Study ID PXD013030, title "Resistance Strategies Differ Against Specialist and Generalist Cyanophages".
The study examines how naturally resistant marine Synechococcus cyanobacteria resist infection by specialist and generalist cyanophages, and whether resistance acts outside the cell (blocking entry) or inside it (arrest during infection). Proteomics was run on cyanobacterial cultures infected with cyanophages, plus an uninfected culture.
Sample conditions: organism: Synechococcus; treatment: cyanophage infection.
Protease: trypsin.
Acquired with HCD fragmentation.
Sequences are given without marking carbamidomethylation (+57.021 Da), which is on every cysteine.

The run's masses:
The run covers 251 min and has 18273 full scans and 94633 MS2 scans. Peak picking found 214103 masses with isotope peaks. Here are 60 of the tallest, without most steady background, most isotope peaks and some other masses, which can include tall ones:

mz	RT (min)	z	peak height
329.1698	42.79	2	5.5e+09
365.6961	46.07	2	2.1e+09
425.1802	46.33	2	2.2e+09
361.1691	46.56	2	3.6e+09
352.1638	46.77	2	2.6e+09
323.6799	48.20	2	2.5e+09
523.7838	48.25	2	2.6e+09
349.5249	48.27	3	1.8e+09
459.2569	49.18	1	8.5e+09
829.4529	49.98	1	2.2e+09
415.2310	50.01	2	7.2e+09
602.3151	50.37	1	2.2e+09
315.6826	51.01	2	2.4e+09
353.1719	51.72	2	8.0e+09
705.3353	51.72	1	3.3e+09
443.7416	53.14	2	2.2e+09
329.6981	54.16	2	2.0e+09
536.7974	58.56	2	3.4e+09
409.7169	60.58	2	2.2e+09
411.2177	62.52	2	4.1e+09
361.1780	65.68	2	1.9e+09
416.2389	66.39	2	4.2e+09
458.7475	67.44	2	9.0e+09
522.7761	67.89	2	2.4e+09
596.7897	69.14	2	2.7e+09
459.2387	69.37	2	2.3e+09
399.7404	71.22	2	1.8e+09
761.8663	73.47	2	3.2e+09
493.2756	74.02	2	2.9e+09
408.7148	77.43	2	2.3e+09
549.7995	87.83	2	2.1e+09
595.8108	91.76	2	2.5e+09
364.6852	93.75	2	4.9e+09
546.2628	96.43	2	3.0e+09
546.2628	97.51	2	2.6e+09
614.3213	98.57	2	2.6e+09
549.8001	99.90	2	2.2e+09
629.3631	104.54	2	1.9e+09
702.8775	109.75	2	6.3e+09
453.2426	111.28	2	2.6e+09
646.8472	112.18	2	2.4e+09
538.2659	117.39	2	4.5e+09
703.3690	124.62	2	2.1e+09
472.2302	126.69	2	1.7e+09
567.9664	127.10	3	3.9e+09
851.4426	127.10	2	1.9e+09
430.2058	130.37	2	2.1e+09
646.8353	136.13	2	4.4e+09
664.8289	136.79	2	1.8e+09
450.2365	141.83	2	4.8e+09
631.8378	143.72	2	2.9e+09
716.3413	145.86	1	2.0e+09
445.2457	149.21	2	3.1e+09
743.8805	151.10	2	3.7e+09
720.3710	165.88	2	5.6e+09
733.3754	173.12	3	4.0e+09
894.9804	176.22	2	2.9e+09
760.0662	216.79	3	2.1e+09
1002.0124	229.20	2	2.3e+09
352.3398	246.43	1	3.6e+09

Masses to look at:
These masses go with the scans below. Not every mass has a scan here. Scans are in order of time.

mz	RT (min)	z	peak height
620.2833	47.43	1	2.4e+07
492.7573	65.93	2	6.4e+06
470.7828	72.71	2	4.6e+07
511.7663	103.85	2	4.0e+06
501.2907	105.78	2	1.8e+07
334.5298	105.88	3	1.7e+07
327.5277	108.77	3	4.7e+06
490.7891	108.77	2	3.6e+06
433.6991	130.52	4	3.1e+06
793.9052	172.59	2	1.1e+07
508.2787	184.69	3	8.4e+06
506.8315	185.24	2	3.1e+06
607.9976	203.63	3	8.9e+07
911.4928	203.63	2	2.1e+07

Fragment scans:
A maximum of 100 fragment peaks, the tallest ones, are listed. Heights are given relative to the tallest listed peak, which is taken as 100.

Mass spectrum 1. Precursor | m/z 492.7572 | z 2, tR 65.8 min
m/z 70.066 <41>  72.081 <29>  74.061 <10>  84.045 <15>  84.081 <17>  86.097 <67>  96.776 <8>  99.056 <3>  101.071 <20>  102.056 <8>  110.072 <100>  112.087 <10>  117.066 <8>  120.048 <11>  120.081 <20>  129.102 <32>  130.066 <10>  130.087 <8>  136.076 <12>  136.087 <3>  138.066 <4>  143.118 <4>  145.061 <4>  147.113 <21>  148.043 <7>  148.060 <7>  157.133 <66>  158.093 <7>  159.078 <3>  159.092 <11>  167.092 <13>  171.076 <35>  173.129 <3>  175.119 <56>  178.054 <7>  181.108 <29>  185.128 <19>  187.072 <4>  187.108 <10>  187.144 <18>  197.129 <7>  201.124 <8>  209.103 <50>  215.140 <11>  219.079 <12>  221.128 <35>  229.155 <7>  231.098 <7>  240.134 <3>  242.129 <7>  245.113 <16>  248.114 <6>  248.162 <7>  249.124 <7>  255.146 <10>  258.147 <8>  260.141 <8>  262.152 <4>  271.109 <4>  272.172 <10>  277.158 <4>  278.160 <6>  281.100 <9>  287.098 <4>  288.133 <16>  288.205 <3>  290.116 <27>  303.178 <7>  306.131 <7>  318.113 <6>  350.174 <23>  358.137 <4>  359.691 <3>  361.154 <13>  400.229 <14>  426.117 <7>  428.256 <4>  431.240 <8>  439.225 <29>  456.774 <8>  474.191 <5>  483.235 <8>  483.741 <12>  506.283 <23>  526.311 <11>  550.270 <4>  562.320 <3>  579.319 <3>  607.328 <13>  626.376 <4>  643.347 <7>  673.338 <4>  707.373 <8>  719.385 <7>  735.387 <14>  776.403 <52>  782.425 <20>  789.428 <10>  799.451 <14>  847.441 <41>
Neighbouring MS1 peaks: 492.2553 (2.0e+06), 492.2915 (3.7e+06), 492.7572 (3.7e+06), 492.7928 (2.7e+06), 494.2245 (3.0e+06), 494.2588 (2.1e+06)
Fragment ions: 175.12: y1 +R | 272.17: y2 +P | 719.39: y6 | 776.40: y7 +G | 847.44: y8 +A | 209.10: b2 +HA | 550.27: b6 | 158.09: y1-NH3 | 255.15: y2-NH3 | 248.11: b3-H2O | 181.11: a2 | 483.74: parent-H2O++ | 70.07: P immonium | 86.10: L/I immonium | 110.07: H immonium | 112.09: R-NH3 immonium | 136.08: Y immonium
Interpretation: HAGGINYPR 98%

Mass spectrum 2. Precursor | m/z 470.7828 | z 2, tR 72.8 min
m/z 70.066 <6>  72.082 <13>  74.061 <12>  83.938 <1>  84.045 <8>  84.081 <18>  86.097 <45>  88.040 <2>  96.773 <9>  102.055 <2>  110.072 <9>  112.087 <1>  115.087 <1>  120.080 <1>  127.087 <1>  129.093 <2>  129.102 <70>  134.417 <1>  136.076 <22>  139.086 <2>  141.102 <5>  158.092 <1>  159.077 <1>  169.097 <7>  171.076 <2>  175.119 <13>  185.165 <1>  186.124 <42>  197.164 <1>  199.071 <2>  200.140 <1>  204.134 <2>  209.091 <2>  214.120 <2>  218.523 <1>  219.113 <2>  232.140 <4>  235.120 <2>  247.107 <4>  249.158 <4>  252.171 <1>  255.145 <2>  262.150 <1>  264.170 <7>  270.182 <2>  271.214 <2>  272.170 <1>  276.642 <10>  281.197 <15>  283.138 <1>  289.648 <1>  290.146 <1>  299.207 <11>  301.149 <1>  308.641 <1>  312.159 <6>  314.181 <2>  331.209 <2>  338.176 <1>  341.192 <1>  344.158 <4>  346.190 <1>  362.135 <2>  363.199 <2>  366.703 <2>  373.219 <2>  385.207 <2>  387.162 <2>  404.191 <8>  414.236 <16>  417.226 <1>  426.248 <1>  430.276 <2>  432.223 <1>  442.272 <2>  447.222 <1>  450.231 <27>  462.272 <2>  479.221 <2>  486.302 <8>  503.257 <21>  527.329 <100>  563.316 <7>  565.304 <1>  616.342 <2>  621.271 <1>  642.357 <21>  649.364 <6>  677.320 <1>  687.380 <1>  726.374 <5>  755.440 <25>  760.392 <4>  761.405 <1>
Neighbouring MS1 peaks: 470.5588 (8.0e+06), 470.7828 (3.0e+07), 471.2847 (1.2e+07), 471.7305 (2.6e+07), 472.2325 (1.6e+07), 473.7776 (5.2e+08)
Fragment ions: 175.12: y1 +R | 232.14: y2 +G | 331.21: y3 +V | 430.28: y4 +V | 527.33: y5 +P | 264.17: y5++ | 642.36: y6 +D | 755.44: y7 +L | 442.27: y8++ +K | 186.12: b2 +GK | 299.21: b3 +L | 414.24: b4 +D | 158.09: y1-NH3 | 314.18: y3-NH3 | 169.10: b2-NH3 | 281.20: b3-H2O | 271.21: a3 | 462.27: parent-NH3++ | 70.07: P immonium | 72.08: V immonium | 84.08: K-NH3 immonium | 86.10: L/I immonium | 88.04: D immonium | 112.09: R-NH3 immonium
Interpretation: GKLDPVVGR 99%

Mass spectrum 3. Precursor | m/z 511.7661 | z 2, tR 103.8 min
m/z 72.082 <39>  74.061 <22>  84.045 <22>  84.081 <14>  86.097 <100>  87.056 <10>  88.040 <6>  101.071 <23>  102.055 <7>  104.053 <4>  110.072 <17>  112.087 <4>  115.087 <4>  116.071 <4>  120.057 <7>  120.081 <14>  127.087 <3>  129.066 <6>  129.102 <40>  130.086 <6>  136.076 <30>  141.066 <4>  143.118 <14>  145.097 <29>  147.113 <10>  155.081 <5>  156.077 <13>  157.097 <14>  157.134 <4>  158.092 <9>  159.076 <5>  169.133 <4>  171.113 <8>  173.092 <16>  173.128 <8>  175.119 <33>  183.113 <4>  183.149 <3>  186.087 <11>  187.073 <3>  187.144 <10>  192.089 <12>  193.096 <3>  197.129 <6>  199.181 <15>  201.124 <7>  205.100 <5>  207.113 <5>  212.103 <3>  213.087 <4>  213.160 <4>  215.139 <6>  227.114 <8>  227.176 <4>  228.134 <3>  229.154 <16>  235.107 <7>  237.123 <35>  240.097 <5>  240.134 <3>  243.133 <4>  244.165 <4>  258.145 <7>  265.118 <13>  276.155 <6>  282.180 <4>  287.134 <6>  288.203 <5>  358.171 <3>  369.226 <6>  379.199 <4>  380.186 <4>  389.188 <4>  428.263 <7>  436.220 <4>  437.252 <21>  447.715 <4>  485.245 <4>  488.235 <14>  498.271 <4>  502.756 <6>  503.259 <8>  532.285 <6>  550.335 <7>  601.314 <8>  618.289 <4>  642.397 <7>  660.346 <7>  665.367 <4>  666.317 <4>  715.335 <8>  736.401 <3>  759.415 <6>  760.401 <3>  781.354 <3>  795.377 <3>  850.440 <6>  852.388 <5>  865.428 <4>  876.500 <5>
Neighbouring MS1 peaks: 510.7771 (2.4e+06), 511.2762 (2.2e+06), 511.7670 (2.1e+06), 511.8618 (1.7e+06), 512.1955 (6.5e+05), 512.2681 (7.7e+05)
Fragment ions: 156.08: y1 +H | 227.11: y2 +A | 437.25: y4 +PL | 550.34: y5 +L | 665.37: y6 +D | 736.40: y7 +A | 850.44: y8 +N | 173.09: b2 +TA | 287.13: b3 +N | 358.17: b4 +A | 155.08: b2-H2O | 666.32: b7-NH3 | 74.06: a1 | 145.10: a2 | 502.76: parent-H2O++ | 503.26: parent-NH3++ | 282.18: int. PLA | 86.10: L/I immonium | 87.06: N immonium | 88.04: D immonium | 110.07: H immonium
Interpretation: TANADLPLAH 90%

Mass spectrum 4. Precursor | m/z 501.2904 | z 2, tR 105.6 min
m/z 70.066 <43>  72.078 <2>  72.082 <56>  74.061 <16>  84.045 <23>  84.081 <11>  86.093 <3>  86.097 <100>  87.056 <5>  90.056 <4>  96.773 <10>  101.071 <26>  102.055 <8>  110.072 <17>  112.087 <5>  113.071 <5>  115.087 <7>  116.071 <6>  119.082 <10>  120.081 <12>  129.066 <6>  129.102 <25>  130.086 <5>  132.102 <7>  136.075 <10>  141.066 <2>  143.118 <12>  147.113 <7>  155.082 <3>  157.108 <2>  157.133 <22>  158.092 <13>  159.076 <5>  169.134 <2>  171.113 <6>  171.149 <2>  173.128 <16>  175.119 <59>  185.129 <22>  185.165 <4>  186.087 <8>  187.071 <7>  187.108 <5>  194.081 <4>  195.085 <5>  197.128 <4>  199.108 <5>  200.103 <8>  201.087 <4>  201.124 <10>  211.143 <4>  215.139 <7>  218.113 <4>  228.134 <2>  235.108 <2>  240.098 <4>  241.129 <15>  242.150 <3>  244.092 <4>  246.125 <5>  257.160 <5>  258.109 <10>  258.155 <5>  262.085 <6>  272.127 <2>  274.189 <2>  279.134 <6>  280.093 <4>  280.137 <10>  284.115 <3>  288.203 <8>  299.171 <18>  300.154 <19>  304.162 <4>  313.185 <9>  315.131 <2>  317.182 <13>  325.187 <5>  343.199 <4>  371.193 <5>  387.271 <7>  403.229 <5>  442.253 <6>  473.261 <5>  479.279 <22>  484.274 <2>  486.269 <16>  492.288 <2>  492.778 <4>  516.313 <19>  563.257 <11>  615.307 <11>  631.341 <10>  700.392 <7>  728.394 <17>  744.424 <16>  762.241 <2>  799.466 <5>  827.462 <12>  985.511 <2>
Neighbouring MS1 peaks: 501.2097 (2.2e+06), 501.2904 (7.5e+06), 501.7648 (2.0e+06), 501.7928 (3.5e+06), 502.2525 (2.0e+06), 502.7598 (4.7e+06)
Fragment ions: 175.12: y1 +R | 288.20: y2 +L | 387.27: y3 +V | 516.31: y4 +E | 744.42: y6 +DL | 258.16: b2 +TR | 486.27: b4 +DL | 615.31: b5 +E | 827.46: b7 +VL | 157.11: y1-H2O | 158.09: y1-NH3 | 442.25: y7-NH3++ | 241.13: b2-NH3 | 74.06: a1 | 799.47: a7 | 492.29: parent-H2O++ | 492.78: parent-NH3++ | 72.08: V immonium | 84.05: E-H2O immonium | 86.10: L/I immonium | 102.06: E immonium | 112.09: R-NH3 immonium
Interpretation: TRDLEVLR 85%; alternatively TRLDEVLR 10%
These differ by one swap of neighbours.

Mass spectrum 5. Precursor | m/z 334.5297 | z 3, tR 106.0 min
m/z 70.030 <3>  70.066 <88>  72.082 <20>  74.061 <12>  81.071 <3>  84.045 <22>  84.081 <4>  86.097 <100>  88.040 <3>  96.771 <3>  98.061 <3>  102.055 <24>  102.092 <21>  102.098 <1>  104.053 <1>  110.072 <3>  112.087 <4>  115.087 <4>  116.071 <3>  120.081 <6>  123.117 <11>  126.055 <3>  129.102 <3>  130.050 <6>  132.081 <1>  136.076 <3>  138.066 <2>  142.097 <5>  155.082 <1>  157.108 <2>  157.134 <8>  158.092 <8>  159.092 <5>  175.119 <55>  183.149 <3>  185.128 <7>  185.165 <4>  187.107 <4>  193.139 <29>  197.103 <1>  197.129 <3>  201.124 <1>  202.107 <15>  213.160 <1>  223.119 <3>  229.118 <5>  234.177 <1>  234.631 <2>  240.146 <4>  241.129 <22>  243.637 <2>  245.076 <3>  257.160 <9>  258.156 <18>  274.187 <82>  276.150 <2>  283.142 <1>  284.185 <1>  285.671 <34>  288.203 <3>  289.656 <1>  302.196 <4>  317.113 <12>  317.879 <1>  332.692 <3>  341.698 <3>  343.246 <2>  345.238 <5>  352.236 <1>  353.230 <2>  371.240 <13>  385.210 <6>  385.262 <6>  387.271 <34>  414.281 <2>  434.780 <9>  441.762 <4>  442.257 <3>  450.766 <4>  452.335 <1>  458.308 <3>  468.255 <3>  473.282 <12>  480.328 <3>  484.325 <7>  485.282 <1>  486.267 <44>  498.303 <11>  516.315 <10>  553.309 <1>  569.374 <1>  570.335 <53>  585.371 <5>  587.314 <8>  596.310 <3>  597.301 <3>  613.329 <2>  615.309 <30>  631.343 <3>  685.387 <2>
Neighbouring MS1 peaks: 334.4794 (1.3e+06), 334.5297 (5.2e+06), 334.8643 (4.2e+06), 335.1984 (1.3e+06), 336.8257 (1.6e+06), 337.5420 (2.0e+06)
The same neutral mass as scan 4, at another charge and at about the same time. The peaks in common include scan 4's b2, b4, b5, y1, y2, y3 and y4.
Fragment ions: 175.12: y1 +R | 288.20: y2 +L | 387.27: y3 +V | 516.32: y4 +E | 450.77: y7++ +RDL | 258.16: b2 +TR | 486.27: b4 +DL | 243.64: b4++ | 615.31: b5 +E | 157.11: y1-H2O | 158.09: y1-NH3 | 498.30: y4-H2O | 441.76: y7-H2O++ | 442.26: y7-NH3++ | 240.15: b2-H2O | 241.13: b2-NH3 | 468.26: b4-H2O | 234.63: b4-H2O++ | 597.30: b5-H2O | 74.06: a1 | 587.31: a5 | 72.08: V immonium | 84.05: E-H2O immonium | 86.10: L/I immonium | 88.04: D immonium | 102.06: E immonium | 112.09: R-NH3 immonium
Interpretation: TRDLEVLR 65%; alternatively TRLDEVLR 30%
These differ by one swap of neighbours.

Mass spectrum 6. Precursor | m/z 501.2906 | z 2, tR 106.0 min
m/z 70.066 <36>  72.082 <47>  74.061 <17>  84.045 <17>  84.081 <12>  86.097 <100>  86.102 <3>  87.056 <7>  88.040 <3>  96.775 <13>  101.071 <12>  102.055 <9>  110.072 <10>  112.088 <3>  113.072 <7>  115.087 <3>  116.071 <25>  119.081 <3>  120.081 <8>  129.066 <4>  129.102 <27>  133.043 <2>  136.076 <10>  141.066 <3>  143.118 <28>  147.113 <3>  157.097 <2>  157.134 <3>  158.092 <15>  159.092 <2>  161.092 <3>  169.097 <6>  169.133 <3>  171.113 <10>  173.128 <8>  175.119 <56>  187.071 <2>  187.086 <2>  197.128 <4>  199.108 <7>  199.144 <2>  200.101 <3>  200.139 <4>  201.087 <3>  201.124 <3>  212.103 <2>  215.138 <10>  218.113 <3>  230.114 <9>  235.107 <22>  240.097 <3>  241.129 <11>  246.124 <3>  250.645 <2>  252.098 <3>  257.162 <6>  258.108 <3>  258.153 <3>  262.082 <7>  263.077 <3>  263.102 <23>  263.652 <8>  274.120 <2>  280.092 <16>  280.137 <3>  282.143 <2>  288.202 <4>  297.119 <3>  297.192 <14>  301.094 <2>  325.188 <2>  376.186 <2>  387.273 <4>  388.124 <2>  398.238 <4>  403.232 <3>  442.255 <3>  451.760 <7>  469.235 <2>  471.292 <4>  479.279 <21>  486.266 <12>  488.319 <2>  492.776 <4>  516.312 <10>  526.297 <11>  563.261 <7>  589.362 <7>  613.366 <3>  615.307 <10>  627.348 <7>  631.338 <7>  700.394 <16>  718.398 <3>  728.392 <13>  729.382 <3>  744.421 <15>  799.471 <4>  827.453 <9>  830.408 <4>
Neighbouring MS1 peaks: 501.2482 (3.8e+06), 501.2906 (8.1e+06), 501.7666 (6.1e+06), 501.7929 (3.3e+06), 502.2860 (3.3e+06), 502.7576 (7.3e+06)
The same precursor as scan 4 and at about the same time. Recurring here: that scan's b4, b5, b7, y1, y2, y3, y4 and y6.
Fragment ions: 175.12: y1 +R | 288.20: y2 +L | 387.27: y3 +V | 516.31: y4 +E | 744.42: y6 +DL | 258.15: b2 +TR | 486.27: b4 +DL | 615.31: b5 +E | 827.45: b7 +VL | 158.09: y1-NH3 | 442.26: y7-NH3++ | 241.13: b2-NH3 | 469.24: b4-NH3 | 74.06: a1 | 492.78: parent-NH3++ | 72.08: V immonium | 84.05: E-H2O immonium | 86.10: L/I immonium | 88.04: D immonium | 102.06: E immonium | 112.09: R-NH3 immonium
Interpretation: TRDLEVLR 85%; alternatively TRLDEVLR 5%
These differ by one swap of neighbours.

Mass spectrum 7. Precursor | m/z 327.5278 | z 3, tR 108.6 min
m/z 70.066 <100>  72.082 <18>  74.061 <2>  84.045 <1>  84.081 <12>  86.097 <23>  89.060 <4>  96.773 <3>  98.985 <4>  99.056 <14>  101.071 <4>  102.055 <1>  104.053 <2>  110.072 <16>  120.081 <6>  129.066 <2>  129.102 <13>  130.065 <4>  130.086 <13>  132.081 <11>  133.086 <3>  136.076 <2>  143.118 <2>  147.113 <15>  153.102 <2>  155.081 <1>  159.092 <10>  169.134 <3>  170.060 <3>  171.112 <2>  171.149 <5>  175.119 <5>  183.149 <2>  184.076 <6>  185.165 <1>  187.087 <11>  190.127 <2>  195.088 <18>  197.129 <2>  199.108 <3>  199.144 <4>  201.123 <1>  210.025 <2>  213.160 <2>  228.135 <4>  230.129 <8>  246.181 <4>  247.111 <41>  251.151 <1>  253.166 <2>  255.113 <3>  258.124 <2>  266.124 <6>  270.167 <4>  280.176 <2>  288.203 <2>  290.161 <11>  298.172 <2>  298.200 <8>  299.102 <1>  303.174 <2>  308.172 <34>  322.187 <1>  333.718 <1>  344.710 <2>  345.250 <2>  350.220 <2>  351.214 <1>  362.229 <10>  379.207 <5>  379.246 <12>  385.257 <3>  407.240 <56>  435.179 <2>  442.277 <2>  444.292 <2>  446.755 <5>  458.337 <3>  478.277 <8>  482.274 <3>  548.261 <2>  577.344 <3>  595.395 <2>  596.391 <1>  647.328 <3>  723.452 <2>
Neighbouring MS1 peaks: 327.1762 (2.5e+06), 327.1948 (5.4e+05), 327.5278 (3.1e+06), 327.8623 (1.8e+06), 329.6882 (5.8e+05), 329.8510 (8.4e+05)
Fragment ions: 147.11: y1 +K | 74.06: y1++ | 246.18: y2 +V | 345.25: y3 +V | 458.34: y4 +L | 595.40: y5 +H | 298.20: y5++ | 333.72: y6++ +A | 723.45: y7 +G | 362.23: y7++ | 258.12: b2 +AW | 129.10: y1-H2O | 130.09: y1-NH3 | 446.76: y8-NH3++ | 230.13: a2 | 266.12: int. GAH | 322.19: int. AHL | 350.22: int. HLV | 379.21: int. GAHL | 72.08: V immonium | 84.08: K-NH3 immonium | 86.10: L/I immonium | 110.07: H immonium | 159.09: W immonium
Interpretation: AWGAHLVVK 95%

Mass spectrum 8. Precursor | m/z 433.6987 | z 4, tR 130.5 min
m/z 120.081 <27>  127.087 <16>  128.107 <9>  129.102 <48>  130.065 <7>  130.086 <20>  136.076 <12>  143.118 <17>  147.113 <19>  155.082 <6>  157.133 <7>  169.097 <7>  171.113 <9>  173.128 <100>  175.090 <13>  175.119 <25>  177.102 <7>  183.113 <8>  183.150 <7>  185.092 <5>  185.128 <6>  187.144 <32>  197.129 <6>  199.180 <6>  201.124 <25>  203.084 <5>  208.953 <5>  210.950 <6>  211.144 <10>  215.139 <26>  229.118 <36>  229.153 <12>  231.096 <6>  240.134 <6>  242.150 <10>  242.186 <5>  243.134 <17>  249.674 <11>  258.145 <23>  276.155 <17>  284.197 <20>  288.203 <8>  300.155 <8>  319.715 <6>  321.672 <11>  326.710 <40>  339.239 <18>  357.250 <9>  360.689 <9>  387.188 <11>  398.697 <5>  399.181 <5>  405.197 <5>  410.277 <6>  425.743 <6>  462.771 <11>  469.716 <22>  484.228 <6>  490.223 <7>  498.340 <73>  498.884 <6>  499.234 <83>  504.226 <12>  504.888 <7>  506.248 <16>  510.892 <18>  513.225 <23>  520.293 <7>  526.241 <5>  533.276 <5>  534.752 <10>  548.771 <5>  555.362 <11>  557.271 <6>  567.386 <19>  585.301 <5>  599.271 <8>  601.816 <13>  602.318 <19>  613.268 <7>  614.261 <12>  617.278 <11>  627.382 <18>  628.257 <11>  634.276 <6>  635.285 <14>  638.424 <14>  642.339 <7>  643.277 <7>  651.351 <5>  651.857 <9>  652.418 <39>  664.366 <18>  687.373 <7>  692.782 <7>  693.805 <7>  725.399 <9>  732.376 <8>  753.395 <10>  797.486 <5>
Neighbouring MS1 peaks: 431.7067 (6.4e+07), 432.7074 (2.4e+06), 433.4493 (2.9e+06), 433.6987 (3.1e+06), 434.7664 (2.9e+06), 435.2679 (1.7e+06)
Fragment ions: no assignments
Interpretation: no confident match

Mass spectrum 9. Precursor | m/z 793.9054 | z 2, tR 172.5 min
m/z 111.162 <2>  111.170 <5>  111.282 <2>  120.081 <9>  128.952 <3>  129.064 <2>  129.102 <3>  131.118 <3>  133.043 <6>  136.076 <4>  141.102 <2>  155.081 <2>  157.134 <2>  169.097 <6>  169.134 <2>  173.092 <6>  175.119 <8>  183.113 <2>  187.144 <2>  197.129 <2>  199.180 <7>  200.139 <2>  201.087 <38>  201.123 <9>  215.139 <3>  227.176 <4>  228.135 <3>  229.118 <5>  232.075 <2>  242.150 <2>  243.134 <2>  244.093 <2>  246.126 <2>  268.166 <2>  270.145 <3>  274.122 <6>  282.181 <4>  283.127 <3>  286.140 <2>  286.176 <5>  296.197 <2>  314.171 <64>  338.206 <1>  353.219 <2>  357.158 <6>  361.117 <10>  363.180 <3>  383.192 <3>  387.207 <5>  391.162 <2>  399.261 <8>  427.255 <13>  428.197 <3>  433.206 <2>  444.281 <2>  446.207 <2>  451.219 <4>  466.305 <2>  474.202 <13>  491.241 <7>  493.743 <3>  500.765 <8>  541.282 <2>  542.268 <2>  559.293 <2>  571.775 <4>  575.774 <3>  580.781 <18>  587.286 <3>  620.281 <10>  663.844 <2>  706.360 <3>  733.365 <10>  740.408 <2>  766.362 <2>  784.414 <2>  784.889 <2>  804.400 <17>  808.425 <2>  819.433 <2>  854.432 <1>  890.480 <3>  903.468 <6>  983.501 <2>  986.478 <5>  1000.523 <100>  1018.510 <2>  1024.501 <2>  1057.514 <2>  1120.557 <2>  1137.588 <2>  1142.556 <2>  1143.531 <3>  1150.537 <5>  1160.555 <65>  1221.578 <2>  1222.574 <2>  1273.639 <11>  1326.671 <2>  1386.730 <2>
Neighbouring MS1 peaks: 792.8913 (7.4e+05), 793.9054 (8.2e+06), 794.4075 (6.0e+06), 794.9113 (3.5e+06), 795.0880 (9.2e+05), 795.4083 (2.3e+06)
Fragment ions: 175.12: y1 +R | 363.18: y3 +GM | 491.24: y4 +Q | 620.28: y5 +E | 733.37: y6 +I | 804.40: y7 +A | 903.47: y8 +V | 1000.52: y9 +P | 500.77: y9++ | 1160.56: y10 +C | 580.78: y10++ | 1273.64: y11 +I | 1386.73: y12 +L | 201.09: b2 +AE | 314.17: b3 +L | 427.26: b4 +I | 587.29: b5 +C | 983.50: y9-NH3 | 1143.53: y10-NH3 | 571.78: y10-H2O++ | 173.09: a2 | 286.18: a3 | 399.26: a4 | 559.29: a5 | 169.13: int. PV-CO | 197.13: int. PV | 199.18: int. LI-CO | 215.14: int. EL-CO | 227.18: int. LI | 243.13: int. EL | 246.13: int. IC-CO | 268.17: int. PVA | 274.12: int. IC | 357.16: int. CPV | 387.21: int. LIC | 428.20: int. CPVA | 133.04: C(cam) immonium
Interpretation: AELICPVAIEQGMR 99%

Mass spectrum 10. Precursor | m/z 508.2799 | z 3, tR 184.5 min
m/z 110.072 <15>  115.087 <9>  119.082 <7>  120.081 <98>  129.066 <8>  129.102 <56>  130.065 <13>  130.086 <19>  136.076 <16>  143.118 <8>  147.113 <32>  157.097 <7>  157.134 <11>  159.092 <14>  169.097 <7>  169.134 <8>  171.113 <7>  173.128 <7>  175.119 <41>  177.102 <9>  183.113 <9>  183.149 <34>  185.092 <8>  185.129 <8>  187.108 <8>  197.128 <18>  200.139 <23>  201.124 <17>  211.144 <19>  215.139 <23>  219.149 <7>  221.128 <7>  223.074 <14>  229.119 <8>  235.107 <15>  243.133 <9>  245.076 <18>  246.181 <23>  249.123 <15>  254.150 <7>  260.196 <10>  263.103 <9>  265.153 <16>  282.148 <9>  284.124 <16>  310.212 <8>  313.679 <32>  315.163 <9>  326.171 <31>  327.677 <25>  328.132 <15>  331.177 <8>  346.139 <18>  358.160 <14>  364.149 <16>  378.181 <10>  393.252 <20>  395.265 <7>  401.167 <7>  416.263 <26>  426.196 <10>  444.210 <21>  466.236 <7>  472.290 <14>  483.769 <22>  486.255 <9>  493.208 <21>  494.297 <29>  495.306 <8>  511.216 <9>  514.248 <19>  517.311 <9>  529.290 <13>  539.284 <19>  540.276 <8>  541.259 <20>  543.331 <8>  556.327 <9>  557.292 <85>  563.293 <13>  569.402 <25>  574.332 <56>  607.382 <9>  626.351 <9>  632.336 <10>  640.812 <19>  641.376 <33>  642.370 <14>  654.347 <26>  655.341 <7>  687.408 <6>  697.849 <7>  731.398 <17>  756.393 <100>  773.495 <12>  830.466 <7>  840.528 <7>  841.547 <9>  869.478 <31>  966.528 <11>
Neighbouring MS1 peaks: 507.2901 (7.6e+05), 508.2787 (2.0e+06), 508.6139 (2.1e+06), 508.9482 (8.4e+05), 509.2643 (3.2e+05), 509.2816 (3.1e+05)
Fragment ions: 147.11: y1 +K | 246.18: y2 +V | 393.25: y3 +F | 197.13: y3++ | 494.30: y4 +T | 756.39: y6 +DF | 869.48: y7 +L | 966.53: y8 +P | 483.77: y8++ | 315.16: b3 +GKE | 444.21: b4 +E | 557.29: b5 +L | 654.35: b6 +P | 327.68: b6++ | 129.10: y1-H2O | 130.09: y1-NH3 | 169.10: b2-NH3 | 426.20: b4-H2O | 539.28: b5-H2O | 626.35: a6 | 326.17: int. PLD | 346.14: int. DFT-H2O | 364.15: int. DFT | 511.22: int. DFTF | 120.08: F immonium
Interpretation: GKEELPLDFTFVK 99%

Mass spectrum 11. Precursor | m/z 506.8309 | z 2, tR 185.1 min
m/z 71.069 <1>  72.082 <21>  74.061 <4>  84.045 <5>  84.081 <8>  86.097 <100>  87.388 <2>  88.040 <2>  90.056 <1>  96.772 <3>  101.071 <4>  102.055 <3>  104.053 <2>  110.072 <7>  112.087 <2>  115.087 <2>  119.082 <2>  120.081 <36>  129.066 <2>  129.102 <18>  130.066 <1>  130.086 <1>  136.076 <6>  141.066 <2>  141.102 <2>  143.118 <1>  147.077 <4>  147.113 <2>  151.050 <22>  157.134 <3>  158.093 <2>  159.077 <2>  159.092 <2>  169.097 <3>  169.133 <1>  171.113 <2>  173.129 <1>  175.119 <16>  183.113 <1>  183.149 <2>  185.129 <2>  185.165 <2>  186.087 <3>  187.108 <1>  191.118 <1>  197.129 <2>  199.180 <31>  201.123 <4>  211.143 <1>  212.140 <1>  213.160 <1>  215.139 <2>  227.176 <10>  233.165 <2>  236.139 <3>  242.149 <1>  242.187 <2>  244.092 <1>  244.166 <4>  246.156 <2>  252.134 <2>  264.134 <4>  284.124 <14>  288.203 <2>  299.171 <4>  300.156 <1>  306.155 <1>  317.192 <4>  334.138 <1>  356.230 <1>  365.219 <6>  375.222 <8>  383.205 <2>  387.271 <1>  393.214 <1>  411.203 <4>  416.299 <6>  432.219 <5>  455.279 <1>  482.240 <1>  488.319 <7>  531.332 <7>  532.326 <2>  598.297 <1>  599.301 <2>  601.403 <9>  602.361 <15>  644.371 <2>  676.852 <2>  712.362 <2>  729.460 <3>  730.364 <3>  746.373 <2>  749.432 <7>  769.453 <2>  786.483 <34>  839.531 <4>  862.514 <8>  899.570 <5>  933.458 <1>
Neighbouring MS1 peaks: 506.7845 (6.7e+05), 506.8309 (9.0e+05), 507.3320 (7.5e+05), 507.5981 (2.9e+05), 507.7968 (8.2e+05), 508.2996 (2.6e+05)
Fragment ions: 175.12: y1 +R | 288.20: y2 +L | 488.32: y4 +LS | 601.40: y5 +L | 729.46: y6 +Q | 786.48: y7 +G | 899.57: y8 +L | 227.18: b2 +LL | 158.09: y1-NH3 | 356.23: y6-H2O++ | 769.45: y7-NH3 | 199.18: a2 | 299.17: int. LGQ | 84.05: Q-NH3 immonium | 86.10: L/I immonium | 101.07: Q immonium | 112.09: R-NH3 immonium
Interpretation: LLGQLLSLR 99%

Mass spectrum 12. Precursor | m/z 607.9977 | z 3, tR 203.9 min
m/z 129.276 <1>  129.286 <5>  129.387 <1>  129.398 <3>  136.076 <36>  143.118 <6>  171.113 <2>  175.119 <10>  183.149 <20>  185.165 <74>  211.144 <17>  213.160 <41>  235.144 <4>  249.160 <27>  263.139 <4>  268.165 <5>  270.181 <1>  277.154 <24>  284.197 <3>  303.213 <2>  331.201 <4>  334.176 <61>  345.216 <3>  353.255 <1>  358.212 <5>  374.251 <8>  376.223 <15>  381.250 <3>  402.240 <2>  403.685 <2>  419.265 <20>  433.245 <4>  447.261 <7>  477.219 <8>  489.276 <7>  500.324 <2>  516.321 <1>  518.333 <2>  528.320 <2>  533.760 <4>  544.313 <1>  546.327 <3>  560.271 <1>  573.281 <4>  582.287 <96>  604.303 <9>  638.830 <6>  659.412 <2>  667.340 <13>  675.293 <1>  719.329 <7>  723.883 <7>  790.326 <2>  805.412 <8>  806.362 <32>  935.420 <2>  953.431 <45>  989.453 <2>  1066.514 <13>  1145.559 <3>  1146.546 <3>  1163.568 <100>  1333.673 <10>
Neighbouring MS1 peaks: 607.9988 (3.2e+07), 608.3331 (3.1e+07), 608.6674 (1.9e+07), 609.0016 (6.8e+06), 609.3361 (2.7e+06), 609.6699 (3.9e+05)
Fragment ions: 175.12: y1 +R | 303.21: y2 +K | 374.25: y3 +A | 489.28: y4 +D | 604.30: y5 +D | 719.33: y6 +D | 806.36: y7 +S | 403.69: y7++ | 953.43: y8 +F | 477.22: y8++ | 1066.51: y9 +L | 533.76: y9++ | 1163.57: y10 +P | 582.29: y10++ | 638.83: y11++ +L | 1333.67: y12 +G | 667.34: y12++ | 723.88: y13++ +L | 805.41: y14++ +Y | 213.16: b2 +IV | 376.22: b3 +Y | 546.33: b5 +LG | 659.41: b6 +L | 935.42: y8-H2O | 1145.56: y10-H2O | 1146.55: y10-NH3 | 573.28: y10-H2O++ | 358.21: b3-H2O | 528.32: b5-H2O | 185.17: a2 | 518.33: a5 | 143.12: int. LG-CO | 171.11: int. LG | 183.15: int. LP-CO | 211.14: int. LP | 235.14: int. VY-CO | 249.16: int. YL-CO | 263.14: int. VY | 268.17: int. GLP | 277.15: int. YL | 284.20: int. LGL | 334.18: int. YLG | 381.25: int. LGLP | 433.25: int. VYLG | 447.26: int. YLGL | 560.27: int. PLFSD | 675.29: int. PLFSDD | 136.08: Y immonium
Interpretation: IVYLGLPLFSDDDAKR 99%

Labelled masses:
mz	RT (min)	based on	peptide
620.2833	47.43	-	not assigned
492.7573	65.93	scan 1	HAGGINYPR
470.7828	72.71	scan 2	GKLDPVVGR
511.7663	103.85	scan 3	TANADLPLAH
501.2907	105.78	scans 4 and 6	TRDLEVLR
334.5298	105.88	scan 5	TRDLEVLR (uncertain)
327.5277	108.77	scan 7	AWGAHLVVK
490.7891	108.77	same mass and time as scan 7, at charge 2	AWGAHLVVK
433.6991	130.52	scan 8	not assigned
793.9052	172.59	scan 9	AELICPVAIEQGMR
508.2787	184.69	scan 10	GKEELPLDFTFVK
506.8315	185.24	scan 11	LLGQLLSLR
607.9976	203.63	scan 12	IVYLGLPLFSDDDAKR
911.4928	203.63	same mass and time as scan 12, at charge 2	IVYLGLPLFSDDDAKR